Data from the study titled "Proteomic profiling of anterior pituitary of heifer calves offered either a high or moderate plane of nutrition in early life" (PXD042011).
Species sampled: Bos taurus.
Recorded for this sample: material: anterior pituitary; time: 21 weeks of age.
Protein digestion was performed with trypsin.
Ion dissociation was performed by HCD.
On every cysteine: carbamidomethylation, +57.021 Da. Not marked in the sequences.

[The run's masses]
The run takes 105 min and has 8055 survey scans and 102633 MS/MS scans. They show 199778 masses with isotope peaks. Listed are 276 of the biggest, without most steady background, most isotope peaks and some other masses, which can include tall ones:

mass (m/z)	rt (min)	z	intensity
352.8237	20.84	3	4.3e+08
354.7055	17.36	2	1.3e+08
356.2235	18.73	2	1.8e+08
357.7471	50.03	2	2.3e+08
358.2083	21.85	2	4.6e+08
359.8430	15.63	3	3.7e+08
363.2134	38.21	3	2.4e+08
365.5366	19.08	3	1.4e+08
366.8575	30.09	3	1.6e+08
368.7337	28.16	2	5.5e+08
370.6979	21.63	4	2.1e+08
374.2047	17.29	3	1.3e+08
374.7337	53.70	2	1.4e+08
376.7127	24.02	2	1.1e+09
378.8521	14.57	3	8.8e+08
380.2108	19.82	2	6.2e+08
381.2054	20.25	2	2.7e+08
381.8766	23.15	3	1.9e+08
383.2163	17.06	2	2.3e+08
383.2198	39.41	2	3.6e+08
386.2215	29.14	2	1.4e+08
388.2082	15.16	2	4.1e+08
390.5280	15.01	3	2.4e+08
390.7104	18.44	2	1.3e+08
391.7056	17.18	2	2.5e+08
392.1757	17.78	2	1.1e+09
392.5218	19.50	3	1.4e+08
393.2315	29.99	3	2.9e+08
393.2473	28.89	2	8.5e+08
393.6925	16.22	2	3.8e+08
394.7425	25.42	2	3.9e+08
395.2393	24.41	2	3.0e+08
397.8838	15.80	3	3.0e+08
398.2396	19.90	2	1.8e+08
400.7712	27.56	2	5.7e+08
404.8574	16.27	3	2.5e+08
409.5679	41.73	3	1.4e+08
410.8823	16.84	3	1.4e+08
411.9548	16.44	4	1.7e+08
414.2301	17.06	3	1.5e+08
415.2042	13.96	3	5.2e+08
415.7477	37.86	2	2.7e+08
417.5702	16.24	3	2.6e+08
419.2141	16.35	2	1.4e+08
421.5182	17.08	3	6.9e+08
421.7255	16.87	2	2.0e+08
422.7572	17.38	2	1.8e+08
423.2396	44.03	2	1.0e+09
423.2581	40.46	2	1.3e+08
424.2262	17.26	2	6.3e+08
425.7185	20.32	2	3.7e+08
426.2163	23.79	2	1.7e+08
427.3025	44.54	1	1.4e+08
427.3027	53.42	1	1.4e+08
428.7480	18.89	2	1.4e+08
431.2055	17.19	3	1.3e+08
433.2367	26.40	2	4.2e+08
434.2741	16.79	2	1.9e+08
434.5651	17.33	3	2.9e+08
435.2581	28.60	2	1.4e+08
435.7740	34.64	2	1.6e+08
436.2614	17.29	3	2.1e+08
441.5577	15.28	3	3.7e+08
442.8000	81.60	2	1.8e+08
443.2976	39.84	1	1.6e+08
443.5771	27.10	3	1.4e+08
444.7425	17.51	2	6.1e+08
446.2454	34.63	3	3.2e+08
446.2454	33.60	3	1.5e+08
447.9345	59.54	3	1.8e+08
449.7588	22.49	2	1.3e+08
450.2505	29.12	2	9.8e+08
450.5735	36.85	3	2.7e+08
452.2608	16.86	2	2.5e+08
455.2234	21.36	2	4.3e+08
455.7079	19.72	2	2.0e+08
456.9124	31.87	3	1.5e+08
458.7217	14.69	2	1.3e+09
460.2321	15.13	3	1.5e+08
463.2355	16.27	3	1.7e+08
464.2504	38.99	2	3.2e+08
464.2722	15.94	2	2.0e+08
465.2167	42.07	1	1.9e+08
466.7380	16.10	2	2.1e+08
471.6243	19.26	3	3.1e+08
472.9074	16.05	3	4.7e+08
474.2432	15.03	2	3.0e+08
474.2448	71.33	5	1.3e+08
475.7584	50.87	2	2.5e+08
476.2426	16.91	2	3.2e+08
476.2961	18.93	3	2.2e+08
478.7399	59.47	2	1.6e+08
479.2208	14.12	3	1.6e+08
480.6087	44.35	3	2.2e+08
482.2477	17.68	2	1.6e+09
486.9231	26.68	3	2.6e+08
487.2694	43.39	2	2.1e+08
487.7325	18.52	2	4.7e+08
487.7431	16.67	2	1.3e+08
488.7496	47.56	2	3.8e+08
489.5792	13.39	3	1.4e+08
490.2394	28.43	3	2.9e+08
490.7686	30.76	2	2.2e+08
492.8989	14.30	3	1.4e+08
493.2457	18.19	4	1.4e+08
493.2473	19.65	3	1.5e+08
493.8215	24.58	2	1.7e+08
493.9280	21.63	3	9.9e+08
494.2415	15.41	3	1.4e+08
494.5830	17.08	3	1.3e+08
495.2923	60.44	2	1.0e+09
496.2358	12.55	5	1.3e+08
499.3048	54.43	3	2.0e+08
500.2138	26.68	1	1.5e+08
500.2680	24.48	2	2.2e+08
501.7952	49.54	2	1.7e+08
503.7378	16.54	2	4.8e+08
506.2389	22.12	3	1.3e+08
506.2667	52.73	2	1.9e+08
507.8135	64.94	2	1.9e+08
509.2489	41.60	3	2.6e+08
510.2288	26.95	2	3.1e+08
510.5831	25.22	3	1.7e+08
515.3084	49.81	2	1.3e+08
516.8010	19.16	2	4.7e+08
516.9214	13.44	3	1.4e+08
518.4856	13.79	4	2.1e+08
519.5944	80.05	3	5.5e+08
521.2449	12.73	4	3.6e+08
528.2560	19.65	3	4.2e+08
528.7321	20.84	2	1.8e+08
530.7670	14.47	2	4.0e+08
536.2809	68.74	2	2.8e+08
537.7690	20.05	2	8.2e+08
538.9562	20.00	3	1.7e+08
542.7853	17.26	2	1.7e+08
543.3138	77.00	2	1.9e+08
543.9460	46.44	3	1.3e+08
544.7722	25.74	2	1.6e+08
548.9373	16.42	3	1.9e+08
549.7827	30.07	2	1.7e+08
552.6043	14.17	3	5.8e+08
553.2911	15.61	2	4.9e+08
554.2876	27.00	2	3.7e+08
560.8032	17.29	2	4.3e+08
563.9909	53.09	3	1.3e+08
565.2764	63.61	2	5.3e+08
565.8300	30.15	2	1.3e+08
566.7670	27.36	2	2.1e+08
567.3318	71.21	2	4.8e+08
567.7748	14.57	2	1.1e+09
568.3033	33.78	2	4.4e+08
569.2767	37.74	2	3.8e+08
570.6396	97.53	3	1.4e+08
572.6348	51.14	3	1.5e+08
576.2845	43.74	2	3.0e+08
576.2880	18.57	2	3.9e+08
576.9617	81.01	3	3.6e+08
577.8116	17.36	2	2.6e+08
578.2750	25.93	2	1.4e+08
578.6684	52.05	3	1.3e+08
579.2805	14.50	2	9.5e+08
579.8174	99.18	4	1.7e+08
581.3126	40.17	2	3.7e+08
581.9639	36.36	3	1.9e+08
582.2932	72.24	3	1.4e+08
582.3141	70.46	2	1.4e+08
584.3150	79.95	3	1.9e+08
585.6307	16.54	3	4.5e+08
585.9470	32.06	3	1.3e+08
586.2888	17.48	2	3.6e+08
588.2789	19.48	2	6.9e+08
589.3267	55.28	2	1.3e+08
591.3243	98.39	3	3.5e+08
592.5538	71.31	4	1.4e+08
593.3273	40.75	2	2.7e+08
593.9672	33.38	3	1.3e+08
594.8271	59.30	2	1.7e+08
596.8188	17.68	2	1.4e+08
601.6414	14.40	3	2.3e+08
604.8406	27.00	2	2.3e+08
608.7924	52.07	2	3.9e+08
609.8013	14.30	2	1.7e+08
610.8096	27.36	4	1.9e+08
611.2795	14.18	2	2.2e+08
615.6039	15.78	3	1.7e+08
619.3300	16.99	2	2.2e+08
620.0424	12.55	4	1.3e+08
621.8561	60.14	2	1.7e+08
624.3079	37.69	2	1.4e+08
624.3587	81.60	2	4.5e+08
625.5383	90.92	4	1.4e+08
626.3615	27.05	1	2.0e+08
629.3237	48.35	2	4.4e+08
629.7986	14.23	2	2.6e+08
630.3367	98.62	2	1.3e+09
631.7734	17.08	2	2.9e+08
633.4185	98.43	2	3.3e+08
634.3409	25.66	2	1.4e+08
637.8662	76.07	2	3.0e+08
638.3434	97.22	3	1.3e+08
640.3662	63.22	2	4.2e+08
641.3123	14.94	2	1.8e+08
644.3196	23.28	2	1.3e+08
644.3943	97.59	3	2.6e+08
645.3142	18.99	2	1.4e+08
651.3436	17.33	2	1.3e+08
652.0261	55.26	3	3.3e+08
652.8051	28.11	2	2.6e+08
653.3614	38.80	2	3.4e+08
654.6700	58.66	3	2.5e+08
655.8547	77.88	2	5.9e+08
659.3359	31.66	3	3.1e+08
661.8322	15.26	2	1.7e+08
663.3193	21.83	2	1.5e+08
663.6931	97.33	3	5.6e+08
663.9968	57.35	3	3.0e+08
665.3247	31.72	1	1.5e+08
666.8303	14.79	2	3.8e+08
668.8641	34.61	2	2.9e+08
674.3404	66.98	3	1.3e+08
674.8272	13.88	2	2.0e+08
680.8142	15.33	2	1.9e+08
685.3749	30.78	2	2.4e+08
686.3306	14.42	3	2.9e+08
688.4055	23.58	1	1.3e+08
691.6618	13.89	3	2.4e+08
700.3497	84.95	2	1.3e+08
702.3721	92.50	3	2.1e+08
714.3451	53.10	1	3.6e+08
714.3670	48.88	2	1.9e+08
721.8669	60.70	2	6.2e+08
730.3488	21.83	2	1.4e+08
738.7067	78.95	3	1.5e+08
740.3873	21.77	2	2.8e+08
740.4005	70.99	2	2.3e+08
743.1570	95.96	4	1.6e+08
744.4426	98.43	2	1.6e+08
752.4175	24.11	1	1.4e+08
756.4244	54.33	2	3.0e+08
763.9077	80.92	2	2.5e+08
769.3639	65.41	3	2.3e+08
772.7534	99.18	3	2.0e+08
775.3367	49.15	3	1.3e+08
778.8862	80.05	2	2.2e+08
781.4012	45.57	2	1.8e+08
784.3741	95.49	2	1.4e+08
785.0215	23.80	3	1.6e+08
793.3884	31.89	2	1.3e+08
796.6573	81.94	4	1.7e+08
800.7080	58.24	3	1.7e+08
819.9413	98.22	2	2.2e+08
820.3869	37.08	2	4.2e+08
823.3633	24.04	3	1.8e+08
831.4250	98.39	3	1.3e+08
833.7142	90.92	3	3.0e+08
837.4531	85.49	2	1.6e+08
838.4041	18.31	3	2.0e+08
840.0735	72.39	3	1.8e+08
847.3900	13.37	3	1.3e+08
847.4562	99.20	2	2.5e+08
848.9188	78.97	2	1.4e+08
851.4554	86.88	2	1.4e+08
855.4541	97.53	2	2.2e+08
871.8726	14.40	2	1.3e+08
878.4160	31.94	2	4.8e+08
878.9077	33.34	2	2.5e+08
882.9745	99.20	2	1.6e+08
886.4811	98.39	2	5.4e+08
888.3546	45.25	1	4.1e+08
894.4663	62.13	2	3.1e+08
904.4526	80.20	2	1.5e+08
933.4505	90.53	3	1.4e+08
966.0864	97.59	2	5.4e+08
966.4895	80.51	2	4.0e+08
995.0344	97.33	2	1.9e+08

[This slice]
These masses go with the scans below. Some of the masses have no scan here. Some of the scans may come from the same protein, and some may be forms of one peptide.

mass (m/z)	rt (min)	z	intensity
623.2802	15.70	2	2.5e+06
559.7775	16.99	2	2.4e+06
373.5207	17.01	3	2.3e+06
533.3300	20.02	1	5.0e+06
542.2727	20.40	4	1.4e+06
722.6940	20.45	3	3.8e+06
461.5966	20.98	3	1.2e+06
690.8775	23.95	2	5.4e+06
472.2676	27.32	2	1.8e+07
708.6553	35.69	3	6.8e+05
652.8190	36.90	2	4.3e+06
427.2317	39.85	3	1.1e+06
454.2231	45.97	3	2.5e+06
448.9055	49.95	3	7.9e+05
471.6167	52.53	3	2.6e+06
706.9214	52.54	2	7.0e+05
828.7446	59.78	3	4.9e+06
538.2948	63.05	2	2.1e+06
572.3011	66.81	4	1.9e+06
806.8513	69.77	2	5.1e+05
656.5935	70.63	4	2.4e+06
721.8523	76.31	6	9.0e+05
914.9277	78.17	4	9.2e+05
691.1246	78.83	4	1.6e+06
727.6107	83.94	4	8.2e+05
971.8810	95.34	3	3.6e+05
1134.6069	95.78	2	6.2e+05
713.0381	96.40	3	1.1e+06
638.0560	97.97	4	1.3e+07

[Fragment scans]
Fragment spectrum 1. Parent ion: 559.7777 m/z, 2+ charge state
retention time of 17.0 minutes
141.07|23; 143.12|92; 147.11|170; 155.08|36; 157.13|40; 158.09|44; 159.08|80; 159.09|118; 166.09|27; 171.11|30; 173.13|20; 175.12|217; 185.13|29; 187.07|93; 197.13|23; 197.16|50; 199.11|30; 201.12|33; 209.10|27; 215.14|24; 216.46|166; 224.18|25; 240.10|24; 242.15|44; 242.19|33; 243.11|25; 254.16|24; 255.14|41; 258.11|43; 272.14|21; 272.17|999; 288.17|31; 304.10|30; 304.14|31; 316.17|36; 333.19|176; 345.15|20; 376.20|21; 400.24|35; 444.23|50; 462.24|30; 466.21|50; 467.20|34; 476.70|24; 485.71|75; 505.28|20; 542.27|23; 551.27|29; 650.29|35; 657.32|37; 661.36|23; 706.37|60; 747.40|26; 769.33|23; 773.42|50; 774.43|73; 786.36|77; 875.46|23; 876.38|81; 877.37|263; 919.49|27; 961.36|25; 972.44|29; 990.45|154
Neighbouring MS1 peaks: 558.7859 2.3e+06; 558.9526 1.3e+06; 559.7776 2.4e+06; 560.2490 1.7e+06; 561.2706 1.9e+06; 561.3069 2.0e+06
Shortlist:
1) KLGNEDEWK	confident, 99%
Source protein: Interferon-induced GTP-binding protein Mx1 (MX1, P79135)
Peaks accounted for: 147.11 is y1 | 333.19 is y2 | 462.24 is y3 | 877.37 is y7 | 990.45 is y8 | 242.19 is b2 | 657.32 is b6 | 786.36 is b7 | 972.44 is b8 | 316.17 is y2-NH3 | 444.23 is y3-H2O | 224.18 is b2-H2O | 769.33 is b7-NH3 | 159.09 is Imm-W

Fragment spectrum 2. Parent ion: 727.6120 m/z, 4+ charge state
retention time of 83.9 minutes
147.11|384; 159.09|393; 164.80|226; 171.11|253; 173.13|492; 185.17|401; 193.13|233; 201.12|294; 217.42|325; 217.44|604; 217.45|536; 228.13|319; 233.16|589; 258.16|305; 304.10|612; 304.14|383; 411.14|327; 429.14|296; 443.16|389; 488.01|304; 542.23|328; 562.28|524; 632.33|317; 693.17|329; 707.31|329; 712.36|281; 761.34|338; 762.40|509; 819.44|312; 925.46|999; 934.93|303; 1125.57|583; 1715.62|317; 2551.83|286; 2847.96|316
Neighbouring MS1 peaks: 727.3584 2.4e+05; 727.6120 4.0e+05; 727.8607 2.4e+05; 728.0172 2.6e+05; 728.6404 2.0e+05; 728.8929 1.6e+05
Shortlist:
1) KGYGLCHGTAGNAYAFLSLYSLTQDAK selected as M+1	fairly confident, 90%
Source protein: Glutathione S-transferase LANCL1 (LANCL1, F1MVX2)
Peaks accounted for: 147.11 is y1 | 562.28 is y5 | 762.40 is y7 | 925.46 is y8 | 1125.57 is y10 | 761.34 is b15^2+ | 201.12 is y2-NH3

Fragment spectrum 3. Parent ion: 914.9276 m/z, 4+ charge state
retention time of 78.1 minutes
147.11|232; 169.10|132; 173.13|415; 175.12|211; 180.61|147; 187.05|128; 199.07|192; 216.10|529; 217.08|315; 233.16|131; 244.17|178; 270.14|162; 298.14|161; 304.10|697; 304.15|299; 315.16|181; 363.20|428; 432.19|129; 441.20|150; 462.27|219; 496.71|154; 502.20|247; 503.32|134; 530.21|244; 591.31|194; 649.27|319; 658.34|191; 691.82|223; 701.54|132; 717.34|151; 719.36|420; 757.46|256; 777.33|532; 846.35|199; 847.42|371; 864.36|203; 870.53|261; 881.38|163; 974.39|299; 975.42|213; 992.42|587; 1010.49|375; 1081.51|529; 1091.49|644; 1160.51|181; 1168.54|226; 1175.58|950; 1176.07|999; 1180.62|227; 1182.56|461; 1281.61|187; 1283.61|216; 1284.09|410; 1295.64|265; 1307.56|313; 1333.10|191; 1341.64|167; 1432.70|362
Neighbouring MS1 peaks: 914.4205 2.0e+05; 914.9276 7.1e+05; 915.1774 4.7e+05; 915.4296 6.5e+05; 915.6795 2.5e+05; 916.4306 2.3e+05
Shortlist:
1) SNHYFQSQVSEPSTDEIFQHLTAYQQEVSTR	confident, 99%
Source protein: Interferon-induced GTP-binding protein Mx1 (MX1, P79135)
Peaks accounted for: 175.12 is y1 | 363.20 is y3 | 462.27 is y4 | 591.31 is y5 | 719.36 is y6 | 847.42 is y7 | 1010.49 is y8 | 1081.51 is y9 | 1182.56 is y10 | 1295.64 is y11 | 1432.70 is y12 | 1175.58 is y20^2+ | 1283.61 is y22^2+ | 502.20 is b4 | 649.27 is b5 | 777.33 is b6 | 864.36 is b7 | 992.42 is b8 | 496.71 is b8^2+ | 1091.49 is b9 | 1307.56 is b11 | 975.42 is b17^2+ | 846.35 is b7-H2O | 974.39 is b8-H2O | 1160.51 is b10-H2O | 199.07 is int SE-H2O | 216.10 is int QS | 217.08 is int SE | 315.16 is int SQV

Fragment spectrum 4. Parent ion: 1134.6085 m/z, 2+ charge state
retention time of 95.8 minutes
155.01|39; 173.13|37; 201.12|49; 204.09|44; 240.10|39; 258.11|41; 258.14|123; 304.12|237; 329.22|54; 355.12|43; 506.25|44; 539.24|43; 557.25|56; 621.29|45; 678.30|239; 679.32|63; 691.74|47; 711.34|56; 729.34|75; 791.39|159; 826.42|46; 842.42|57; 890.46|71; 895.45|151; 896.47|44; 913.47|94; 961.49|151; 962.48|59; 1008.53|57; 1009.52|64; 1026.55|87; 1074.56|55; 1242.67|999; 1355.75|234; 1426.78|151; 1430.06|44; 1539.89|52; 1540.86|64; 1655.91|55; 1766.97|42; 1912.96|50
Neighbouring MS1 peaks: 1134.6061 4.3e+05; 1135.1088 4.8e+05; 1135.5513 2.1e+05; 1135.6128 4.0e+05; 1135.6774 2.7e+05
Shortlist:
1) SLGVEQDLALPAIAVIGDQSSGK	confident, 99%
Source protein: Interferon-induced GTP-binding protein Mx1 (MX1, P79135)
Peaks accounted for: 506.25 is y5 | 621.29 is y6 | 678.30 is y7 | 791.39 is y8 | 890.46 is y9 | 961.49 is y10 | 1074.56 is y11 | 1242.67 is y13 | 1355.75 is y14 | 1426.78 is y15 | 1539.89 is y16 | 201.12 is b2 | 258.14 is b3 | 729.34 is b7 | 842.42 is b8 | 913.47 is b9 | 1026.55 is b10 | 711.34 is b7-H2O | 895.45 is b9-H2O | 1008.53 is b10-H2O | 1009.52 is b10-NH3 | 173.13 is a2 | 240.10 is int EQ-H2O | 258.11 is int EQ

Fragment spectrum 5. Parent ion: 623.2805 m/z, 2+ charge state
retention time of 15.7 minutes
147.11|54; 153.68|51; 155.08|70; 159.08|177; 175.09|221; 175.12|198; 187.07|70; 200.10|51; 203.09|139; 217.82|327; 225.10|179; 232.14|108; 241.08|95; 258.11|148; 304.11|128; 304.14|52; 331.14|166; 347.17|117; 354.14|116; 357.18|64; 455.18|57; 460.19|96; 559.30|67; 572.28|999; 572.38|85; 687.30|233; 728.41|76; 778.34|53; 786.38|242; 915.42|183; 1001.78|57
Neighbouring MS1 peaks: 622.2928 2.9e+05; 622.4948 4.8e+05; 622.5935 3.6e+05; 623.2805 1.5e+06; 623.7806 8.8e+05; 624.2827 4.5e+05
Shortlist:
1) MAQEVDPQGDR	confident, 99%
Source protein: Interferon-induced GTP-binding protein Mx1 (MX1, P79135)
Peaks accounted for: 175.12 is y1 | 347.17 is y3 | 572.28 is y5 | 687.30 is y6 | 786.38 is y7 | 915.42 is y8 | 203.09 is b2 | 331.14 is b3 | 460.19 is b4 | 175.09 is a2 | 200.10 is int AQ | 258.11 is int QE | 357.18 is int QEV

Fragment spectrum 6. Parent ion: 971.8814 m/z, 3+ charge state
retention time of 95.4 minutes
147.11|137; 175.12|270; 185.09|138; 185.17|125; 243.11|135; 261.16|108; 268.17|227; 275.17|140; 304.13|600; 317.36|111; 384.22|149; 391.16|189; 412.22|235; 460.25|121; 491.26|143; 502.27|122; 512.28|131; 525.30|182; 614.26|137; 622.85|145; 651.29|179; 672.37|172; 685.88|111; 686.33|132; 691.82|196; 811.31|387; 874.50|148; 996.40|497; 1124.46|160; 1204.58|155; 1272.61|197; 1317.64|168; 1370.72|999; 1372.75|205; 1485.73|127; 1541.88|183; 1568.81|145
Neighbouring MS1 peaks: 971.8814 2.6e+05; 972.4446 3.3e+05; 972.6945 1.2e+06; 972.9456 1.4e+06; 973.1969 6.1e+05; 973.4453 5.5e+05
Shortlist:
1) YILRQETINLVVVPANVDIATTEALR selected as M+2	tentative, 60%
Source protein: Interferon-induced GTP-binding protein Mx1 (MX1, P79135), if the peptide is right
Peaks accounted for: 175.12 is y1 | 874.50 is y8 | 1370.72 is y13 | 685.88 is y13^2+ | 622.85 is b10^2+ | 672.37 is y6-H2O | 268.17 is int VPA

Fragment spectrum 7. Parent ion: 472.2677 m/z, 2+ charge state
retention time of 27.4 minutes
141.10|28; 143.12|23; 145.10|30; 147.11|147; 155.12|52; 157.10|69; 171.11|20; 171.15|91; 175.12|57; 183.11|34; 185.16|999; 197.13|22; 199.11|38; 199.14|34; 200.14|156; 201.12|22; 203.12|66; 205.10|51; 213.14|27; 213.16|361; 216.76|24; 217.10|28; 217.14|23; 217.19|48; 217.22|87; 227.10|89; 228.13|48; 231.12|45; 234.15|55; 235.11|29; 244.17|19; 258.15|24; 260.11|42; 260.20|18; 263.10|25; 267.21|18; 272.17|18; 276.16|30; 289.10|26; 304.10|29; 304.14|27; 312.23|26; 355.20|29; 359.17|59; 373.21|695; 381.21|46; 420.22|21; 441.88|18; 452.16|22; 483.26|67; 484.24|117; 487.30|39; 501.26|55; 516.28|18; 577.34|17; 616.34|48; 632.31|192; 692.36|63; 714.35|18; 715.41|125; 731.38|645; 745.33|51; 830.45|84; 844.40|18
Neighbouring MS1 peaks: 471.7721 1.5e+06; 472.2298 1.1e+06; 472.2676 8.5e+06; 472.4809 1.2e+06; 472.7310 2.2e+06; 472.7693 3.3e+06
Shortlist:
1) LVVMQPEK	confident, 99%
Source protein: Protein disulfide-isomerase A4 (PDIA4, Q29RV1)
Peaks accounted for: 147.11 is y1 | 276.16 is y2 | 373.21 is y3 | 501.26 is y4 | 632.31 is y5 | 731.38 is y6 | 830.45 is y7 | 213.16 is b2 | 312.23 is b3 | 258.15 is y2-H2O | 355.20 is y3-H2O | 483.26 is y4-H2O | 484.24 is y4-NH3 | 714.35 is y6-NH3 | 185.16 is a2 | 171.15 is int VV-CO | 199.11 is int PE-CO | 199.14 is int VV | 203.12 is int VM-CO | 227.10 is int PE | 231.12 is int VM | 260.11 is int MQ | 359.17 is int VMQ

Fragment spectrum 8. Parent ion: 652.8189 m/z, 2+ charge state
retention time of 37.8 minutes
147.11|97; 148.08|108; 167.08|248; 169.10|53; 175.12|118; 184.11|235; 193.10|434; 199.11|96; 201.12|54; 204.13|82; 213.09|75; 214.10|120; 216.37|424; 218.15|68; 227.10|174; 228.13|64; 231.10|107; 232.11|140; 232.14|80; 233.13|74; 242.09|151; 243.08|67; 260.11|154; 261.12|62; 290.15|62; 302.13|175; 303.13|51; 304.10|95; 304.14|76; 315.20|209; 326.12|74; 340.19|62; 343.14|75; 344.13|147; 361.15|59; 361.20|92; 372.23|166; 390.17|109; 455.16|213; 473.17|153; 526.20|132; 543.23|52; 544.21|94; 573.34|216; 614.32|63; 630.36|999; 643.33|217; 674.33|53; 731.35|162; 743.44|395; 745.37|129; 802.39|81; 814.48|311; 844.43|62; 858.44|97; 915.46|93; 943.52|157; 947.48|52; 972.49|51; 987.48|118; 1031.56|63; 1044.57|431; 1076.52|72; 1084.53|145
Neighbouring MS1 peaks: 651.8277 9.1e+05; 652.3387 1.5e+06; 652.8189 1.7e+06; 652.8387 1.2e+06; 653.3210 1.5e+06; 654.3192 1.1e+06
Shortlist:
1) TGSSGALGPTDWR	fairly confident, 90%
Source protein: Protein phosphatase 1 regulatory subunit (PPP1R12C, A0A3Q1LWP2)
Peaks accounted for: 175.12 is y1 | 361.20 is y2 | 674.33 is y5 | 731.35 is y6 | 844.43 is y7 | 915.46 is y8 | 972.49 is y9 | 390.17 is b5

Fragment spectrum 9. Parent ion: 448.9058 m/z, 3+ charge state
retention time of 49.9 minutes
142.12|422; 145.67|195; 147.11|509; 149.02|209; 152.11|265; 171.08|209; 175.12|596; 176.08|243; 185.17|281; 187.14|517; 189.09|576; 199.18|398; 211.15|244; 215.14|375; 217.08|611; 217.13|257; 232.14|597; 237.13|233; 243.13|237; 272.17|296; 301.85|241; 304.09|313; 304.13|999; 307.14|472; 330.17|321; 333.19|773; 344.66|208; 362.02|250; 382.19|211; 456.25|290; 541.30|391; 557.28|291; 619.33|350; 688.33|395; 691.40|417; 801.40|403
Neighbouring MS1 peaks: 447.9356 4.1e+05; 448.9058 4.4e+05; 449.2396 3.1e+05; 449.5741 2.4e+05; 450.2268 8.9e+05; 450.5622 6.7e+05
Shortlist:
1) LTSELIMHICK	confident, 99%
Source protein: Interferon-induced GTP-binding protein Mx1 (MX1, P79135)
Peaks accounted for: 147.11 is y1 | 307.14 is y2 | 557.28 is y4 | 688.33 is y5 | 344.66 is y5^2+ | 801.40 is y6 | 215.14 is b2 | 187.14 is a2 | 330.17 is int SEL | 382.19 is int IMH

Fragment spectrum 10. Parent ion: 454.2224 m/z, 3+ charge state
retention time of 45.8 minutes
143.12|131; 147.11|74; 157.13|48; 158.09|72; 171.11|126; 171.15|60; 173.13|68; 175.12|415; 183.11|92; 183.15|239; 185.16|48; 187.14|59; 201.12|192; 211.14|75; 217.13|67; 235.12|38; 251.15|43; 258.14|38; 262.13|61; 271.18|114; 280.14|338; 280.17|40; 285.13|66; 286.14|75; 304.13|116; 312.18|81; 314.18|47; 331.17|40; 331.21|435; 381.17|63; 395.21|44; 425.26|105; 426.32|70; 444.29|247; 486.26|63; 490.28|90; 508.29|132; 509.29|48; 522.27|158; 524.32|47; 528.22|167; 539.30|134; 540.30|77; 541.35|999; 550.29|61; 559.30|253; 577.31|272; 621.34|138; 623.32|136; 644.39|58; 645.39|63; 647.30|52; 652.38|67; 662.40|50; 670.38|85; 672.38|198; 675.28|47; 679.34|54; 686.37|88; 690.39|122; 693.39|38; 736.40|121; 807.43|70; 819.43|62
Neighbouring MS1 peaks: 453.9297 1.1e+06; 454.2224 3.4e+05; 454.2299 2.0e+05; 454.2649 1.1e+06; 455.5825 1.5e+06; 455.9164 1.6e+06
Shortlist:
1) HFNEFFNLHR	confident, 99%
Source protein: Interferon-induced GTP-binding protein Mx1 (MX1, P79135)
Peaks accounted for: 175.12 is y1 | 312.18 is y2 | 425.26 is y3 | 539.30 is y4 | 686.37 is y5 | 285.13 is b2 | 528.22 is b4 | 675.28 is b5 | 158.09 is y1-NH3 | 522.27 is y4-NH3 | 381.17 is b3-H2O | 647.30 is a5
Another precursor seems to contribute: VAIDLGYR [z=2] - 171.11 is b2 | 395.21 is y3 | 508.29 is y4 | 623.32 is y5 | 736.40 is y6 | 807.43 is y7

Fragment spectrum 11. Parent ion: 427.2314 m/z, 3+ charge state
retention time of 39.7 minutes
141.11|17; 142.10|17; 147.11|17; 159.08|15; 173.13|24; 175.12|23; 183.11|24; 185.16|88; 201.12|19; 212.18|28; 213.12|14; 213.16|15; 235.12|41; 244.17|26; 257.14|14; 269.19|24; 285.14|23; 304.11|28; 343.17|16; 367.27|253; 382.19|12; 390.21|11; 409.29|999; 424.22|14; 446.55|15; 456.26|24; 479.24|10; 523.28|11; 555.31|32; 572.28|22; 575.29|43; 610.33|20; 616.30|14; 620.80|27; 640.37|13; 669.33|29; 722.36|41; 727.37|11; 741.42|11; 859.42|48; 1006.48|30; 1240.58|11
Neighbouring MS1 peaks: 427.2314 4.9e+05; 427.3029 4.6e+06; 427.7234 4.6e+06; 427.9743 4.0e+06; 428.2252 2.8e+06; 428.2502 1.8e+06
Shortlist:
1) GRELPGFVNYK	fairly confident, 90%
Source protein: Interferon-induced GTP-binding protein Mx1 (MX1, P79135)
Peaks accounted for: 147.11 is y1 | 424.22 is y3 | 523.28 is y4 | 727.37 is y6 | 343.17 is b3 | 456.26 is b4 | 610.33 is b6
Another precursor seems to contribute: VLSAPPHFHFGQTNR [z=4] - 175.12 is y1 | 213.16 is b2 | 390.21 is y3 | 575.29 is y5 | 722.36 is y6 | 859.42 is y7 | 1006.48 is y8

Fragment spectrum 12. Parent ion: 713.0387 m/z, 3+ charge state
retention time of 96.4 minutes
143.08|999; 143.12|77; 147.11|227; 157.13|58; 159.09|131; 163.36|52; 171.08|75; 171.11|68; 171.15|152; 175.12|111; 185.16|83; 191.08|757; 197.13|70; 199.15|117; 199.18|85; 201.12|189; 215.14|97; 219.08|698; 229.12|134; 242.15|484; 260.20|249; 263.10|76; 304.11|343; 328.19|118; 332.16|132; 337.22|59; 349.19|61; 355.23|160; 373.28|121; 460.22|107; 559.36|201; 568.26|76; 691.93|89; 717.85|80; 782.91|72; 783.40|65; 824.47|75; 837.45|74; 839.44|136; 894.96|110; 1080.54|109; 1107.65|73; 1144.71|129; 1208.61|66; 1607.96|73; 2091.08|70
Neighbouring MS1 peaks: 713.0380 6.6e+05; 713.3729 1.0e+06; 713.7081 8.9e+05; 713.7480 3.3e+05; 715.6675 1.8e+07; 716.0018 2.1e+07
Shortlist:
1) SMLQLLQDKDQYDWLLK	confident, 99%
Source protein: Interferon-induced GTP-binding protein Mx1 (MX1, P79135)
Peaks accounted for: 147.11 is y1 | 260.20 is y2 | 373.28 is y3 | 559.36 is y4 | 837.45 is y6 | 1080.54 is y8 | 782.91 is y12^2+ | 839.44 is y13^2+ | 219.08 is b2 | 332.16 is b3 | 460.22 is b4 | 717.85 is y11-NH3^2+ | 894.96 is y14-NH3^2+ | 191.08 is a2 | 242.15 is int LQ | 355.23 is int LQL | 159.09 is Imm-W

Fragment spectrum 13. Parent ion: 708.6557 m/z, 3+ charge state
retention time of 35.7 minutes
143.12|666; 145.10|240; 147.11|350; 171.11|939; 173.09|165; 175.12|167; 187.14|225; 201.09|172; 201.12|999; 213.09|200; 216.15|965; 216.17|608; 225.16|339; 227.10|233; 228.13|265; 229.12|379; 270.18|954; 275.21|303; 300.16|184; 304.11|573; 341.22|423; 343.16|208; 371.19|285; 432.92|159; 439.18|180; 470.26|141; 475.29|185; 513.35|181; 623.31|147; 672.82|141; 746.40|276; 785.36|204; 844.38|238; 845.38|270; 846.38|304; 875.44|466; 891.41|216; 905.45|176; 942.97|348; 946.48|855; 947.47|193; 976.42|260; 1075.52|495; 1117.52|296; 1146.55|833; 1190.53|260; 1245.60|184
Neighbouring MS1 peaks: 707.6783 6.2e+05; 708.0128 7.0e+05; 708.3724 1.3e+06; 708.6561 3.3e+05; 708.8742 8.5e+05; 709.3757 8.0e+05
Shortlist:
1) DLNPDPEPEPDEPDGGFRK	fairly confident, 90%
Source protein: Protein phosphatase 1 regulatory subunit (PPP1R12C, A0A3Q1LWP2)
Peaks accounted for: 147.11 is y1 | 905.45 is y8 | 1117.52 is y10 | 785.36 is y14^2+ | 891.41 is y16^2+ | 229.12 is b2 | 343.16 is b3 | 201.12 is a2

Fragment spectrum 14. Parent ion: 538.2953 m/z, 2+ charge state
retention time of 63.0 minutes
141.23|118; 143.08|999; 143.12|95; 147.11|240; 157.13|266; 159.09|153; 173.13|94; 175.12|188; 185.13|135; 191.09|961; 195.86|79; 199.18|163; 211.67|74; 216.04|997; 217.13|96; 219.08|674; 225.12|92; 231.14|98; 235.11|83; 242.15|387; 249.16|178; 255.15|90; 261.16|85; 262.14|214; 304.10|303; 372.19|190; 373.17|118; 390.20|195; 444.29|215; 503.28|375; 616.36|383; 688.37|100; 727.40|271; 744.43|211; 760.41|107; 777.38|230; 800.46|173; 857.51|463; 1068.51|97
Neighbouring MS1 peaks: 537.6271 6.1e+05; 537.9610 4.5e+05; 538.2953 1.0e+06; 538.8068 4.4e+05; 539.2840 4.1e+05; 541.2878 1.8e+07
Shortlist:
1) SMLQLLQDK	confident, 99%
Source protein: Interferon-induced GTP-binding protein Mx1 (MX1, P79135)
Peaks accounted for: 147.11 is y1 | 262.14 is y2 | 390.20 is y3 | 503.28 is y4 | 616.36 is y5 | 744.43 is y6 | 857.51 is y7 | 219.08 is b2 | 372.19 is y3-H2O | 373.17 is y3-NH3 | 727.40 is y6-NH3 | 191.09 is a2 | 242.15 is int LQ

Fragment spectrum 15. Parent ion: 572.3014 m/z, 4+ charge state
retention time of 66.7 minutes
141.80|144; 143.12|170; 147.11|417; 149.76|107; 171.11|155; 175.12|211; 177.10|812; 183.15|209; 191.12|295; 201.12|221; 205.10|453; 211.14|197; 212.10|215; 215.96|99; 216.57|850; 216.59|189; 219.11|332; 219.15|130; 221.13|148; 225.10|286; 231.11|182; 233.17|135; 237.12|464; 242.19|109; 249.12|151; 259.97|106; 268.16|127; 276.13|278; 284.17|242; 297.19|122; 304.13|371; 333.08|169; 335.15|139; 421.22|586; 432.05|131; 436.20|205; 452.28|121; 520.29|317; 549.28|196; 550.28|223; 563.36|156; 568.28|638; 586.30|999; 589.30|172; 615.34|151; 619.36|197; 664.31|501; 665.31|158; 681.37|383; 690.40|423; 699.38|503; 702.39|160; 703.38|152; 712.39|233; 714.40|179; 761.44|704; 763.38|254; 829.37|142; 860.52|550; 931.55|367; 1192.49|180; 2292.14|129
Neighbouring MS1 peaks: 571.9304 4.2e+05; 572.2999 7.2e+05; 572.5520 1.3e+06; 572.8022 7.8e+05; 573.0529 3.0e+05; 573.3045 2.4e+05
Shortlist:
1) HSITFLCGDGGPLAVAAVVHHK	confident, 99%
Source protein: Glutathione S-transferase LANCL1 (LANCL1, F1MVX2)
Peaks accounted for: 147.11 is y1 | 284.17 is y2 | 421.22 is y3 | 520.29 is y4 | 619.36 is y5 | 690.40 is y6 | 761.44 is y7 | 860.52 is y8 | 931.55 is y9 | 225.10 is b2 | 586.30 is b5 | 699.38 is b6 | 763.38 is b15^2+ | 568.28 is b5-H2O | 681.37 is b6-H2O | 143.12 is int AV-CO | 171.11 is int AV | 183.15 is int PL-CO | 201.12 is int SI | 211.14 is int PL | 212.10 is int GGP | 268.16 is int GPL | 333.08 is int CGD | 452.28 is int PLAVA

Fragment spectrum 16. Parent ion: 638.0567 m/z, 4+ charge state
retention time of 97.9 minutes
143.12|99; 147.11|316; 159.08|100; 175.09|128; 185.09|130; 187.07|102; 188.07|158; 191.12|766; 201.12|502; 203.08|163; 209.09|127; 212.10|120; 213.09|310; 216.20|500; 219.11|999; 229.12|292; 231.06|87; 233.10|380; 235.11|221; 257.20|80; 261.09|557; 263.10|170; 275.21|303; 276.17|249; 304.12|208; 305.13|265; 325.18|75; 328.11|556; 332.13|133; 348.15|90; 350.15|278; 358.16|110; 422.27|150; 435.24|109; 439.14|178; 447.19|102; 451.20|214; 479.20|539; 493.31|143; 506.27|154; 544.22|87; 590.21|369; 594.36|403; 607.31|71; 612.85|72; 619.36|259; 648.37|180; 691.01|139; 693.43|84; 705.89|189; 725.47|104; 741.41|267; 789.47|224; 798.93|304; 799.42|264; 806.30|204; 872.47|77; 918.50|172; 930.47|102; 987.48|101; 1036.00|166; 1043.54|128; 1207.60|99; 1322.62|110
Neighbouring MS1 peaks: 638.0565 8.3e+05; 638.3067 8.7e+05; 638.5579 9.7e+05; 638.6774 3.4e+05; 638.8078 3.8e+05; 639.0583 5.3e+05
Shortlist:
1) FAMEPDDFDADALRDFVTAFKK	confident, 99%
Source protein: Protein disulfide-isomerase A4 (PDIA4, Q29RV1)
Peaks accounted for: 147.11 is y1 | 275.21 is y2 | 422.27 is y3 | 493.31 is y4 | 594.36 is y5 | 693.43 is y6 | 612.85 is y10^2+ | 648.37 is y11^2+ | 705.89 is y12^2+ | 741.41 is y13^2+ | 798.93 is y14^2+ | 872.47 is y15^2+ | 987.48 is y17^2+ | 1036.00 is y18^2+ | 691.01 is y18^3+ | 219.11 is b2 | 350.15 is b3 | 479.20 is b4 | 806.30 is b7 | 257.20 is y2-H2O | 191.12 is a2 | 451.20 is a4 | 328.11 is int PDD | 332.13 is int AME | 590.21 is int PDDFD

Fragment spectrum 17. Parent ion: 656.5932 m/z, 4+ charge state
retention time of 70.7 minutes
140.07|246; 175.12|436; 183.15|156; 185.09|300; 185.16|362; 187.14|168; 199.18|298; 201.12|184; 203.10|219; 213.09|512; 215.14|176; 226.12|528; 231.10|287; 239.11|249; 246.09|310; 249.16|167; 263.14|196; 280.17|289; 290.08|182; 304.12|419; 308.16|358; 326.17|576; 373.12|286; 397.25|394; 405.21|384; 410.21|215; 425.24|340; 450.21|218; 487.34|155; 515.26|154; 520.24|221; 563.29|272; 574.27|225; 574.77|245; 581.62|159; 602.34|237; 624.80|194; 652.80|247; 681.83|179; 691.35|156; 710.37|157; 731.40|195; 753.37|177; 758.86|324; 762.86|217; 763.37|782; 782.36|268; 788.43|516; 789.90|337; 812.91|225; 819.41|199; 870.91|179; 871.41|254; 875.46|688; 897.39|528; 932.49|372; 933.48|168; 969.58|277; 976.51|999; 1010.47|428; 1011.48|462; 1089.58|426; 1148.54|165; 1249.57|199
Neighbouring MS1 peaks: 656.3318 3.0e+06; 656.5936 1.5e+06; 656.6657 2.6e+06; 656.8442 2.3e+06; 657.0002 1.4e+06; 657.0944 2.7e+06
Shortlist:
1) IPQSHIQQICETVLTSGEDLARK	fairly confident, 90%
Source protein: Glutathione S-transferase LANCL1 (LANCL1, F1MVX2)
Peaks accounted for: 487.34 is y4 | 731.40 is y6 | 788.43 is y7 | 875.46 is y8 | 976.51 is y9 | 326.17 is y9^3+ | 1089.58 is y10 | 789.90 is y14^2+ | 563.29 is b5 | 932.49 is b8 | 183.15 is a2 | 450.21 is int PQSH | 691.35 is int PQSHIQ

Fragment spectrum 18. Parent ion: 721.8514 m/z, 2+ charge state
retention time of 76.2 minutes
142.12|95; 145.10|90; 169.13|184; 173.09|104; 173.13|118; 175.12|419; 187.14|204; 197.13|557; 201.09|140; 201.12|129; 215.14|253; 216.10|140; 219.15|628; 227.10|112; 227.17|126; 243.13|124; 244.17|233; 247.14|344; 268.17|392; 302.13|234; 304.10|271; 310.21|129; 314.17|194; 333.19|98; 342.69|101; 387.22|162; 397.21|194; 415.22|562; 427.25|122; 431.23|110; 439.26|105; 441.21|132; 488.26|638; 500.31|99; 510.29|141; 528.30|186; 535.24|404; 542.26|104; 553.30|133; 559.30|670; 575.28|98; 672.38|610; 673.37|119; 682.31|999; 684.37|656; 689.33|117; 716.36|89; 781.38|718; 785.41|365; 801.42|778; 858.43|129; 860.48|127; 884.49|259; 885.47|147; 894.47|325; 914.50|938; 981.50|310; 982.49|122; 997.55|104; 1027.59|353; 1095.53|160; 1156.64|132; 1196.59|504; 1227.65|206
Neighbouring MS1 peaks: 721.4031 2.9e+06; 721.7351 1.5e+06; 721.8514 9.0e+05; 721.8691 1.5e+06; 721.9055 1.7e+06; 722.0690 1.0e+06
Shortlist: no peptide assigned
Part of the spectrum fits: VFTNSLVFGTSDR [z=2] - 175.12 is y1 | 247.14 is b2 | 535.24 is y5 | 682.31 is y6 | 781.38 is y7 | 894.47 is y8 | 981.50 is y9 | 1196.59 is y11

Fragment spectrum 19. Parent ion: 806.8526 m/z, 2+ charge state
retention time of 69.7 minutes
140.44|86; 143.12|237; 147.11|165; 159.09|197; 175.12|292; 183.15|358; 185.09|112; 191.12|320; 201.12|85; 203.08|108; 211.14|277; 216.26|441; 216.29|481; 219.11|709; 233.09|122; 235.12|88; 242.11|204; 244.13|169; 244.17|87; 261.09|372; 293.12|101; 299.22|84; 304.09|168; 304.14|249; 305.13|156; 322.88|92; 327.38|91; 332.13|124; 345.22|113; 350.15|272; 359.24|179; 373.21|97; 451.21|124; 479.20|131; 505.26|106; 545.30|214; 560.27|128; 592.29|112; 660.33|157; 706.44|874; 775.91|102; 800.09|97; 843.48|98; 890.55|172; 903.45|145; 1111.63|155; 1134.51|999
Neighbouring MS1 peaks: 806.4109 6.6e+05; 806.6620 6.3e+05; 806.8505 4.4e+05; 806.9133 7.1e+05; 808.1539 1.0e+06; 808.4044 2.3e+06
Compared with scan 16, the neutral mass is about 936.51 Da lighter. The peaks in common include scan 16's b2, b3 and b4.
Shortlist:
1) FAMEPDDFDADALR	confident, 99%
Source protein: Protein disulfide-isomerase A4 (PDIA4, Q29RV1)
Peaks accounted for: 175.12 is y1 | 359.24 is y3 | 545.30 is y5 | 660.33 is y6 | 1134.51 is y10 | 219.11 is b2 | 350.15 is b3 | 479.20 is b4 | 191.12 is a2 | 332.13 is int AME

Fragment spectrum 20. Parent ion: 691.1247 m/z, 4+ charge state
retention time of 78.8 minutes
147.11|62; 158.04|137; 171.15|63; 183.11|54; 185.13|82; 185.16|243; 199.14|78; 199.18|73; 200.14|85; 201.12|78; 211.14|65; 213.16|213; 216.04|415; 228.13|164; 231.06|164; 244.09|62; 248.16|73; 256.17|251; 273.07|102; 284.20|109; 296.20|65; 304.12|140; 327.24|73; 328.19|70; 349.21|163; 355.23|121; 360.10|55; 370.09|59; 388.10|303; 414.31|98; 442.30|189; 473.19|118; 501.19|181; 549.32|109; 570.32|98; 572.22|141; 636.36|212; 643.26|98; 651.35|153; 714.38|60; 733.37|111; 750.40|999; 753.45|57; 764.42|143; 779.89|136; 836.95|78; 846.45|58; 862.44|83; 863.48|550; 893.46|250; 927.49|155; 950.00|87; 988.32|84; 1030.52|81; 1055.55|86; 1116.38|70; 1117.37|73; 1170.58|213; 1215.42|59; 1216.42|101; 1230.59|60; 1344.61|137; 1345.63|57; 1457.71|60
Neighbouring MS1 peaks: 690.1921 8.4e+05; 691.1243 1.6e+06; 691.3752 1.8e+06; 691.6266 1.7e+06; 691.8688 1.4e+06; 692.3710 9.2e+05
Shortlist:
1) KISIPVDTSNRDTMLNIINSSITTK	confident, 99%
Source protein: T-complex protein 1 subunit gamma (CCT3, Q3T0K2)
Peaks accounted for: 147.11 is y1 | 248.16 is y2 | 349.21 is y3 | 549.32 is y5 | 636.36 is y6 | 750.40 is y7 | 863.48 is y8 | 442.30 is b4 | 753.45 is b7 | 714.38 is b13^2+ | 779.89 is b14^2+ | 893.46 is b16^2+ | 950.00 is b17^2+ | 733.37 is y7-NH3 | 846.45 is y8-NH3 | 414.31 is a4
Another precursor seems to contribute: VLDQYIFELSR [z=2] - 213.16 is b2 | 328.19 is b3 | 651.35 is y5 | 764.42 is y6 | 927.49 is y7 | 1055.55 is y8

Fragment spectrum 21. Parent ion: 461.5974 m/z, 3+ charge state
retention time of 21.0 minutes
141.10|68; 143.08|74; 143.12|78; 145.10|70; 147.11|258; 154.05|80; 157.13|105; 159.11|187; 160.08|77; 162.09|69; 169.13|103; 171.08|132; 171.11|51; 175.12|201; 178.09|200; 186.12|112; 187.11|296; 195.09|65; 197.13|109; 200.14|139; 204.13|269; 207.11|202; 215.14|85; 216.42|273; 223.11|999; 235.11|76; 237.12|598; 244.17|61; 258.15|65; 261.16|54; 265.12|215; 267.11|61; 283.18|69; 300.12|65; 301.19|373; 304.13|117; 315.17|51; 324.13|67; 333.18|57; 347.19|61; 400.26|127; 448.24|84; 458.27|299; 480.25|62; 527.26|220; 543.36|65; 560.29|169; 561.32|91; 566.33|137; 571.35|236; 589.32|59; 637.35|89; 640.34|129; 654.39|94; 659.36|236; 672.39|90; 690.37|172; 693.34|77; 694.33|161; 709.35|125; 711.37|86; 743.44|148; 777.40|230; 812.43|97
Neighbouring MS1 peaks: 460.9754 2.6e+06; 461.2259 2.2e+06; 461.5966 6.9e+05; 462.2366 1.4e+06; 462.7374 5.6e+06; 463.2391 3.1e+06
Shortlist:
1) RISTITALGHEGK	confident, 99%
Source protein: Remodeling and spacing factor 1 (RSF1, A0AAA9T3P5)
Peaks accounted for: 147.11 is y1 | 204.13 is y2 | 333.18 is y3 | 527.26 is y5 | 640.34 is y6 | 711.37 is y7 | 812.43 is y8 | 458.27 is b4 | 571.35 is b5 | 743.44 is b7 | 186.12 is y2-H2O | 187.11 is y2-NH3 | 315.17 is y3-H2O | 654.39 is b6-H2O | 543.36 is a5 | 324.13 is int GHE

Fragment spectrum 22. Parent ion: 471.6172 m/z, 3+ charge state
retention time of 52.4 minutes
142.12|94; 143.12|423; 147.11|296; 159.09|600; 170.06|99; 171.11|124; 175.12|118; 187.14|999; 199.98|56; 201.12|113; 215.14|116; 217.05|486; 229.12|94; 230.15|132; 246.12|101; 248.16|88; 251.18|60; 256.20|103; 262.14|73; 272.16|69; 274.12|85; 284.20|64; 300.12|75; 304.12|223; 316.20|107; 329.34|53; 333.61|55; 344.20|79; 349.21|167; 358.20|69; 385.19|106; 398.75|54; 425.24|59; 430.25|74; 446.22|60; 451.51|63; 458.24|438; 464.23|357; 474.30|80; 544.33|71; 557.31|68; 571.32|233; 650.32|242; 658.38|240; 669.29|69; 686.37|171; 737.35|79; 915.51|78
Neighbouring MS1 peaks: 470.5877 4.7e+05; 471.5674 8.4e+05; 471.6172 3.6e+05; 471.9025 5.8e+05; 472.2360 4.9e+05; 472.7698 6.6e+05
Shortlist:
1) TIGILTKPDLVDK	confident, 99%
Source protein: Interferon-induced GTP-binding protein Mx1 (MX1, P79135) (or a close relative)
Peaks accounted for: 147.11 is y1 | 262.14 is y2 | 474.30 is y4 | 686.37 is y6 | 915.51 is y8 | 215.14 is b2 | 272.16 is b3 | 187.14 is a2 | 284.20 is int IGI | 425.24 is int PDLV

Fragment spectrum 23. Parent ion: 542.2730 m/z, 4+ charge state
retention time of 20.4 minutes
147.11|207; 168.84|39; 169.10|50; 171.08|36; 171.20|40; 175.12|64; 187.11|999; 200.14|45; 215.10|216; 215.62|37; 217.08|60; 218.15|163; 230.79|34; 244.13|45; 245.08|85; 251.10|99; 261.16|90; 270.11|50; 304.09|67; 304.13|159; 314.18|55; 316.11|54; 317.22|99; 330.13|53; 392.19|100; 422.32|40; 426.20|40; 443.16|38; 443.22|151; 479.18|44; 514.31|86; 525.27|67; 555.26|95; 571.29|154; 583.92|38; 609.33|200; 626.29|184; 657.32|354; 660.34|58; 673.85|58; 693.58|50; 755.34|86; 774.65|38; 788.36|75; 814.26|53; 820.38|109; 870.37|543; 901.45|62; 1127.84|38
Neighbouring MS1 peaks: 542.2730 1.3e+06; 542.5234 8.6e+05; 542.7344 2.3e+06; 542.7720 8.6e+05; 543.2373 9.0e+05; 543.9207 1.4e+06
Shortlist:
1) KGQEVDYEGSRTQEEIVAK	fairly confident, 90%
Source protein: Protein disulfide-isomerase A4 (PDIA4, Q29RV1)
Peaks accounted for: 147.11 is y1 | 218.15 is y2 | 317.22 is y3 | 609.33 is y11^2+ | 673.85 is y12^2+ | 314.18 is b3 | 443.22 is b4 | 657.32 is b6 | 820.38 is b7 | 200.14 is y2-H2O | 169.10 is b2-NH3 | 426.20 is b4-NH3 | 525.27 is b5-NH3
Another precursor seems to contribute: DVDEAYMNK [z=2] - 215.10 is b2 | 261.16 is y2 | 330.13 is b3 | 392.19 is y3 | 555.26 is y4 | 755.34 is y6 | 870.37 is y7

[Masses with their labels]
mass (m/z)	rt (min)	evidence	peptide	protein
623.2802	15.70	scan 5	MAQEVDPQGDR	MX1
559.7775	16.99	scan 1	KLGNEDEWK	MX1
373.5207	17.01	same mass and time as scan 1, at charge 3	KLGNEDEWK	MX1
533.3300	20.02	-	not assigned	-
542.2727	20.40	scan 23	KGQEVDYEGSRTQEEIVAK	PDIA4
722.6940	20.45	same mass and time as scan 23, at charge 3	KGQEVDYEGSRTQEEIVAK	PDIA4
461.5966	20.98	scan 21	RISTITALGHEGK	RSF1
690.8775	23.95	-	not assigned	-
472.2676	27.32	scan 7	LVVMQPEK	PDIA4
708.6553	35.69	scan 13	DLNPDPEPEPDEPDGGFRK	PPP1R12C
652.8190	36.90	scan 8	TGSSGALGPTDWR	PPP1R12C
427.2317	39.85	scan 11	GRELPGFVNYK	MX1
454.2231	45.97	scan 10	HFNEFFNLHR	MX1
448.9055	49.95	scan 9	LTSELIMHICK	MX1
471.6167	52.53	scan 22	TIGILTKPDLVDK	MX1 (or a close relative)
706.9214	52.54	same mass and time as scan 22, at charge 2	TIGILTKPDLVDK	MX1 (or a close relative)
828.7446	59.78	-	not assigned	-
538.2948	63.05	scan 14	SMLQLLQDK	MX1
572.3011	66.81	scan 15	HSITFLCGDGGPLAVAAVVHHK	LANCL1
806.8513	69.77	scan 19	FAMEPDDFDADALR	PDIA4
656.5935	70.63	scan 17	IPQSHIQQICETVLTSGEDLARK	LANCL1
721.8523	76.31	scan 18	not assigned	-
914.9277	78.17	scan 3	SNHYFQSQVSEPSTDEIFQHLTAYQQEVSTR	MX1
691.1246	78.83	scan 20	KISIPVDTSNRDTMLNIINSSITTK	CCT3
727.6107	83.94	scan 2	KGYGLCHGTAGNAYAFLSLYSLTQDAK selected as M+1	LANCL1
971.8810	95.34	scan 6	YILRQETINLVVVPANVDIATTEALR selected as M+2 (uncertain)	MX1, if the peptide is right
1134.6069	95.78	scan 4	SLGVEQDLALPAIAVIGDQSSGK	MX1
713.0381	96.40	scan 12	SMLQLLQDKDQYDWLLK	MX1
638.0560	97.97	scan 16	FAMEPDDFDADALRDFVTAFKK	PDIA4

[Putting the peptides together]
- Scans 1, 3, 4, 5, 9, 10, 11, 12, 14 and 22: 10 peptides of Interferon-induced GTP-binding protein Mx1 (MX1, P79135). These scans cover residues 50-72, 102-110, 220-243, 316-326, 431-441, 480-489, 547-577 and 601-617 of its 648 residues. 1 of the peptides could also come from a close relative. Scan 6 may belong here too.
- Scans 2, 15 and 17: 3 peptides of Glutathione S-transferase LANCL1 (LANCL1, F1MVX2). These scans cover residues 102-123, 174-196 and 317-343 of its 399 residues.
- Scans 7, 16, 19 and 23: 4 peptides of Protein disulfide-isomerase A4 (PDIA4, Q29RV1). These scans cover residues 144-162, 354-361 and 484-505 of its 643 residues.
- Scans 8 and 13: 2 peptides of Protein phosphatase 1 regulatory subunit (PPP1R12C, A0A3Q1LWP2). These scans cover residues 425-437 and 667-685 of its 782 residues.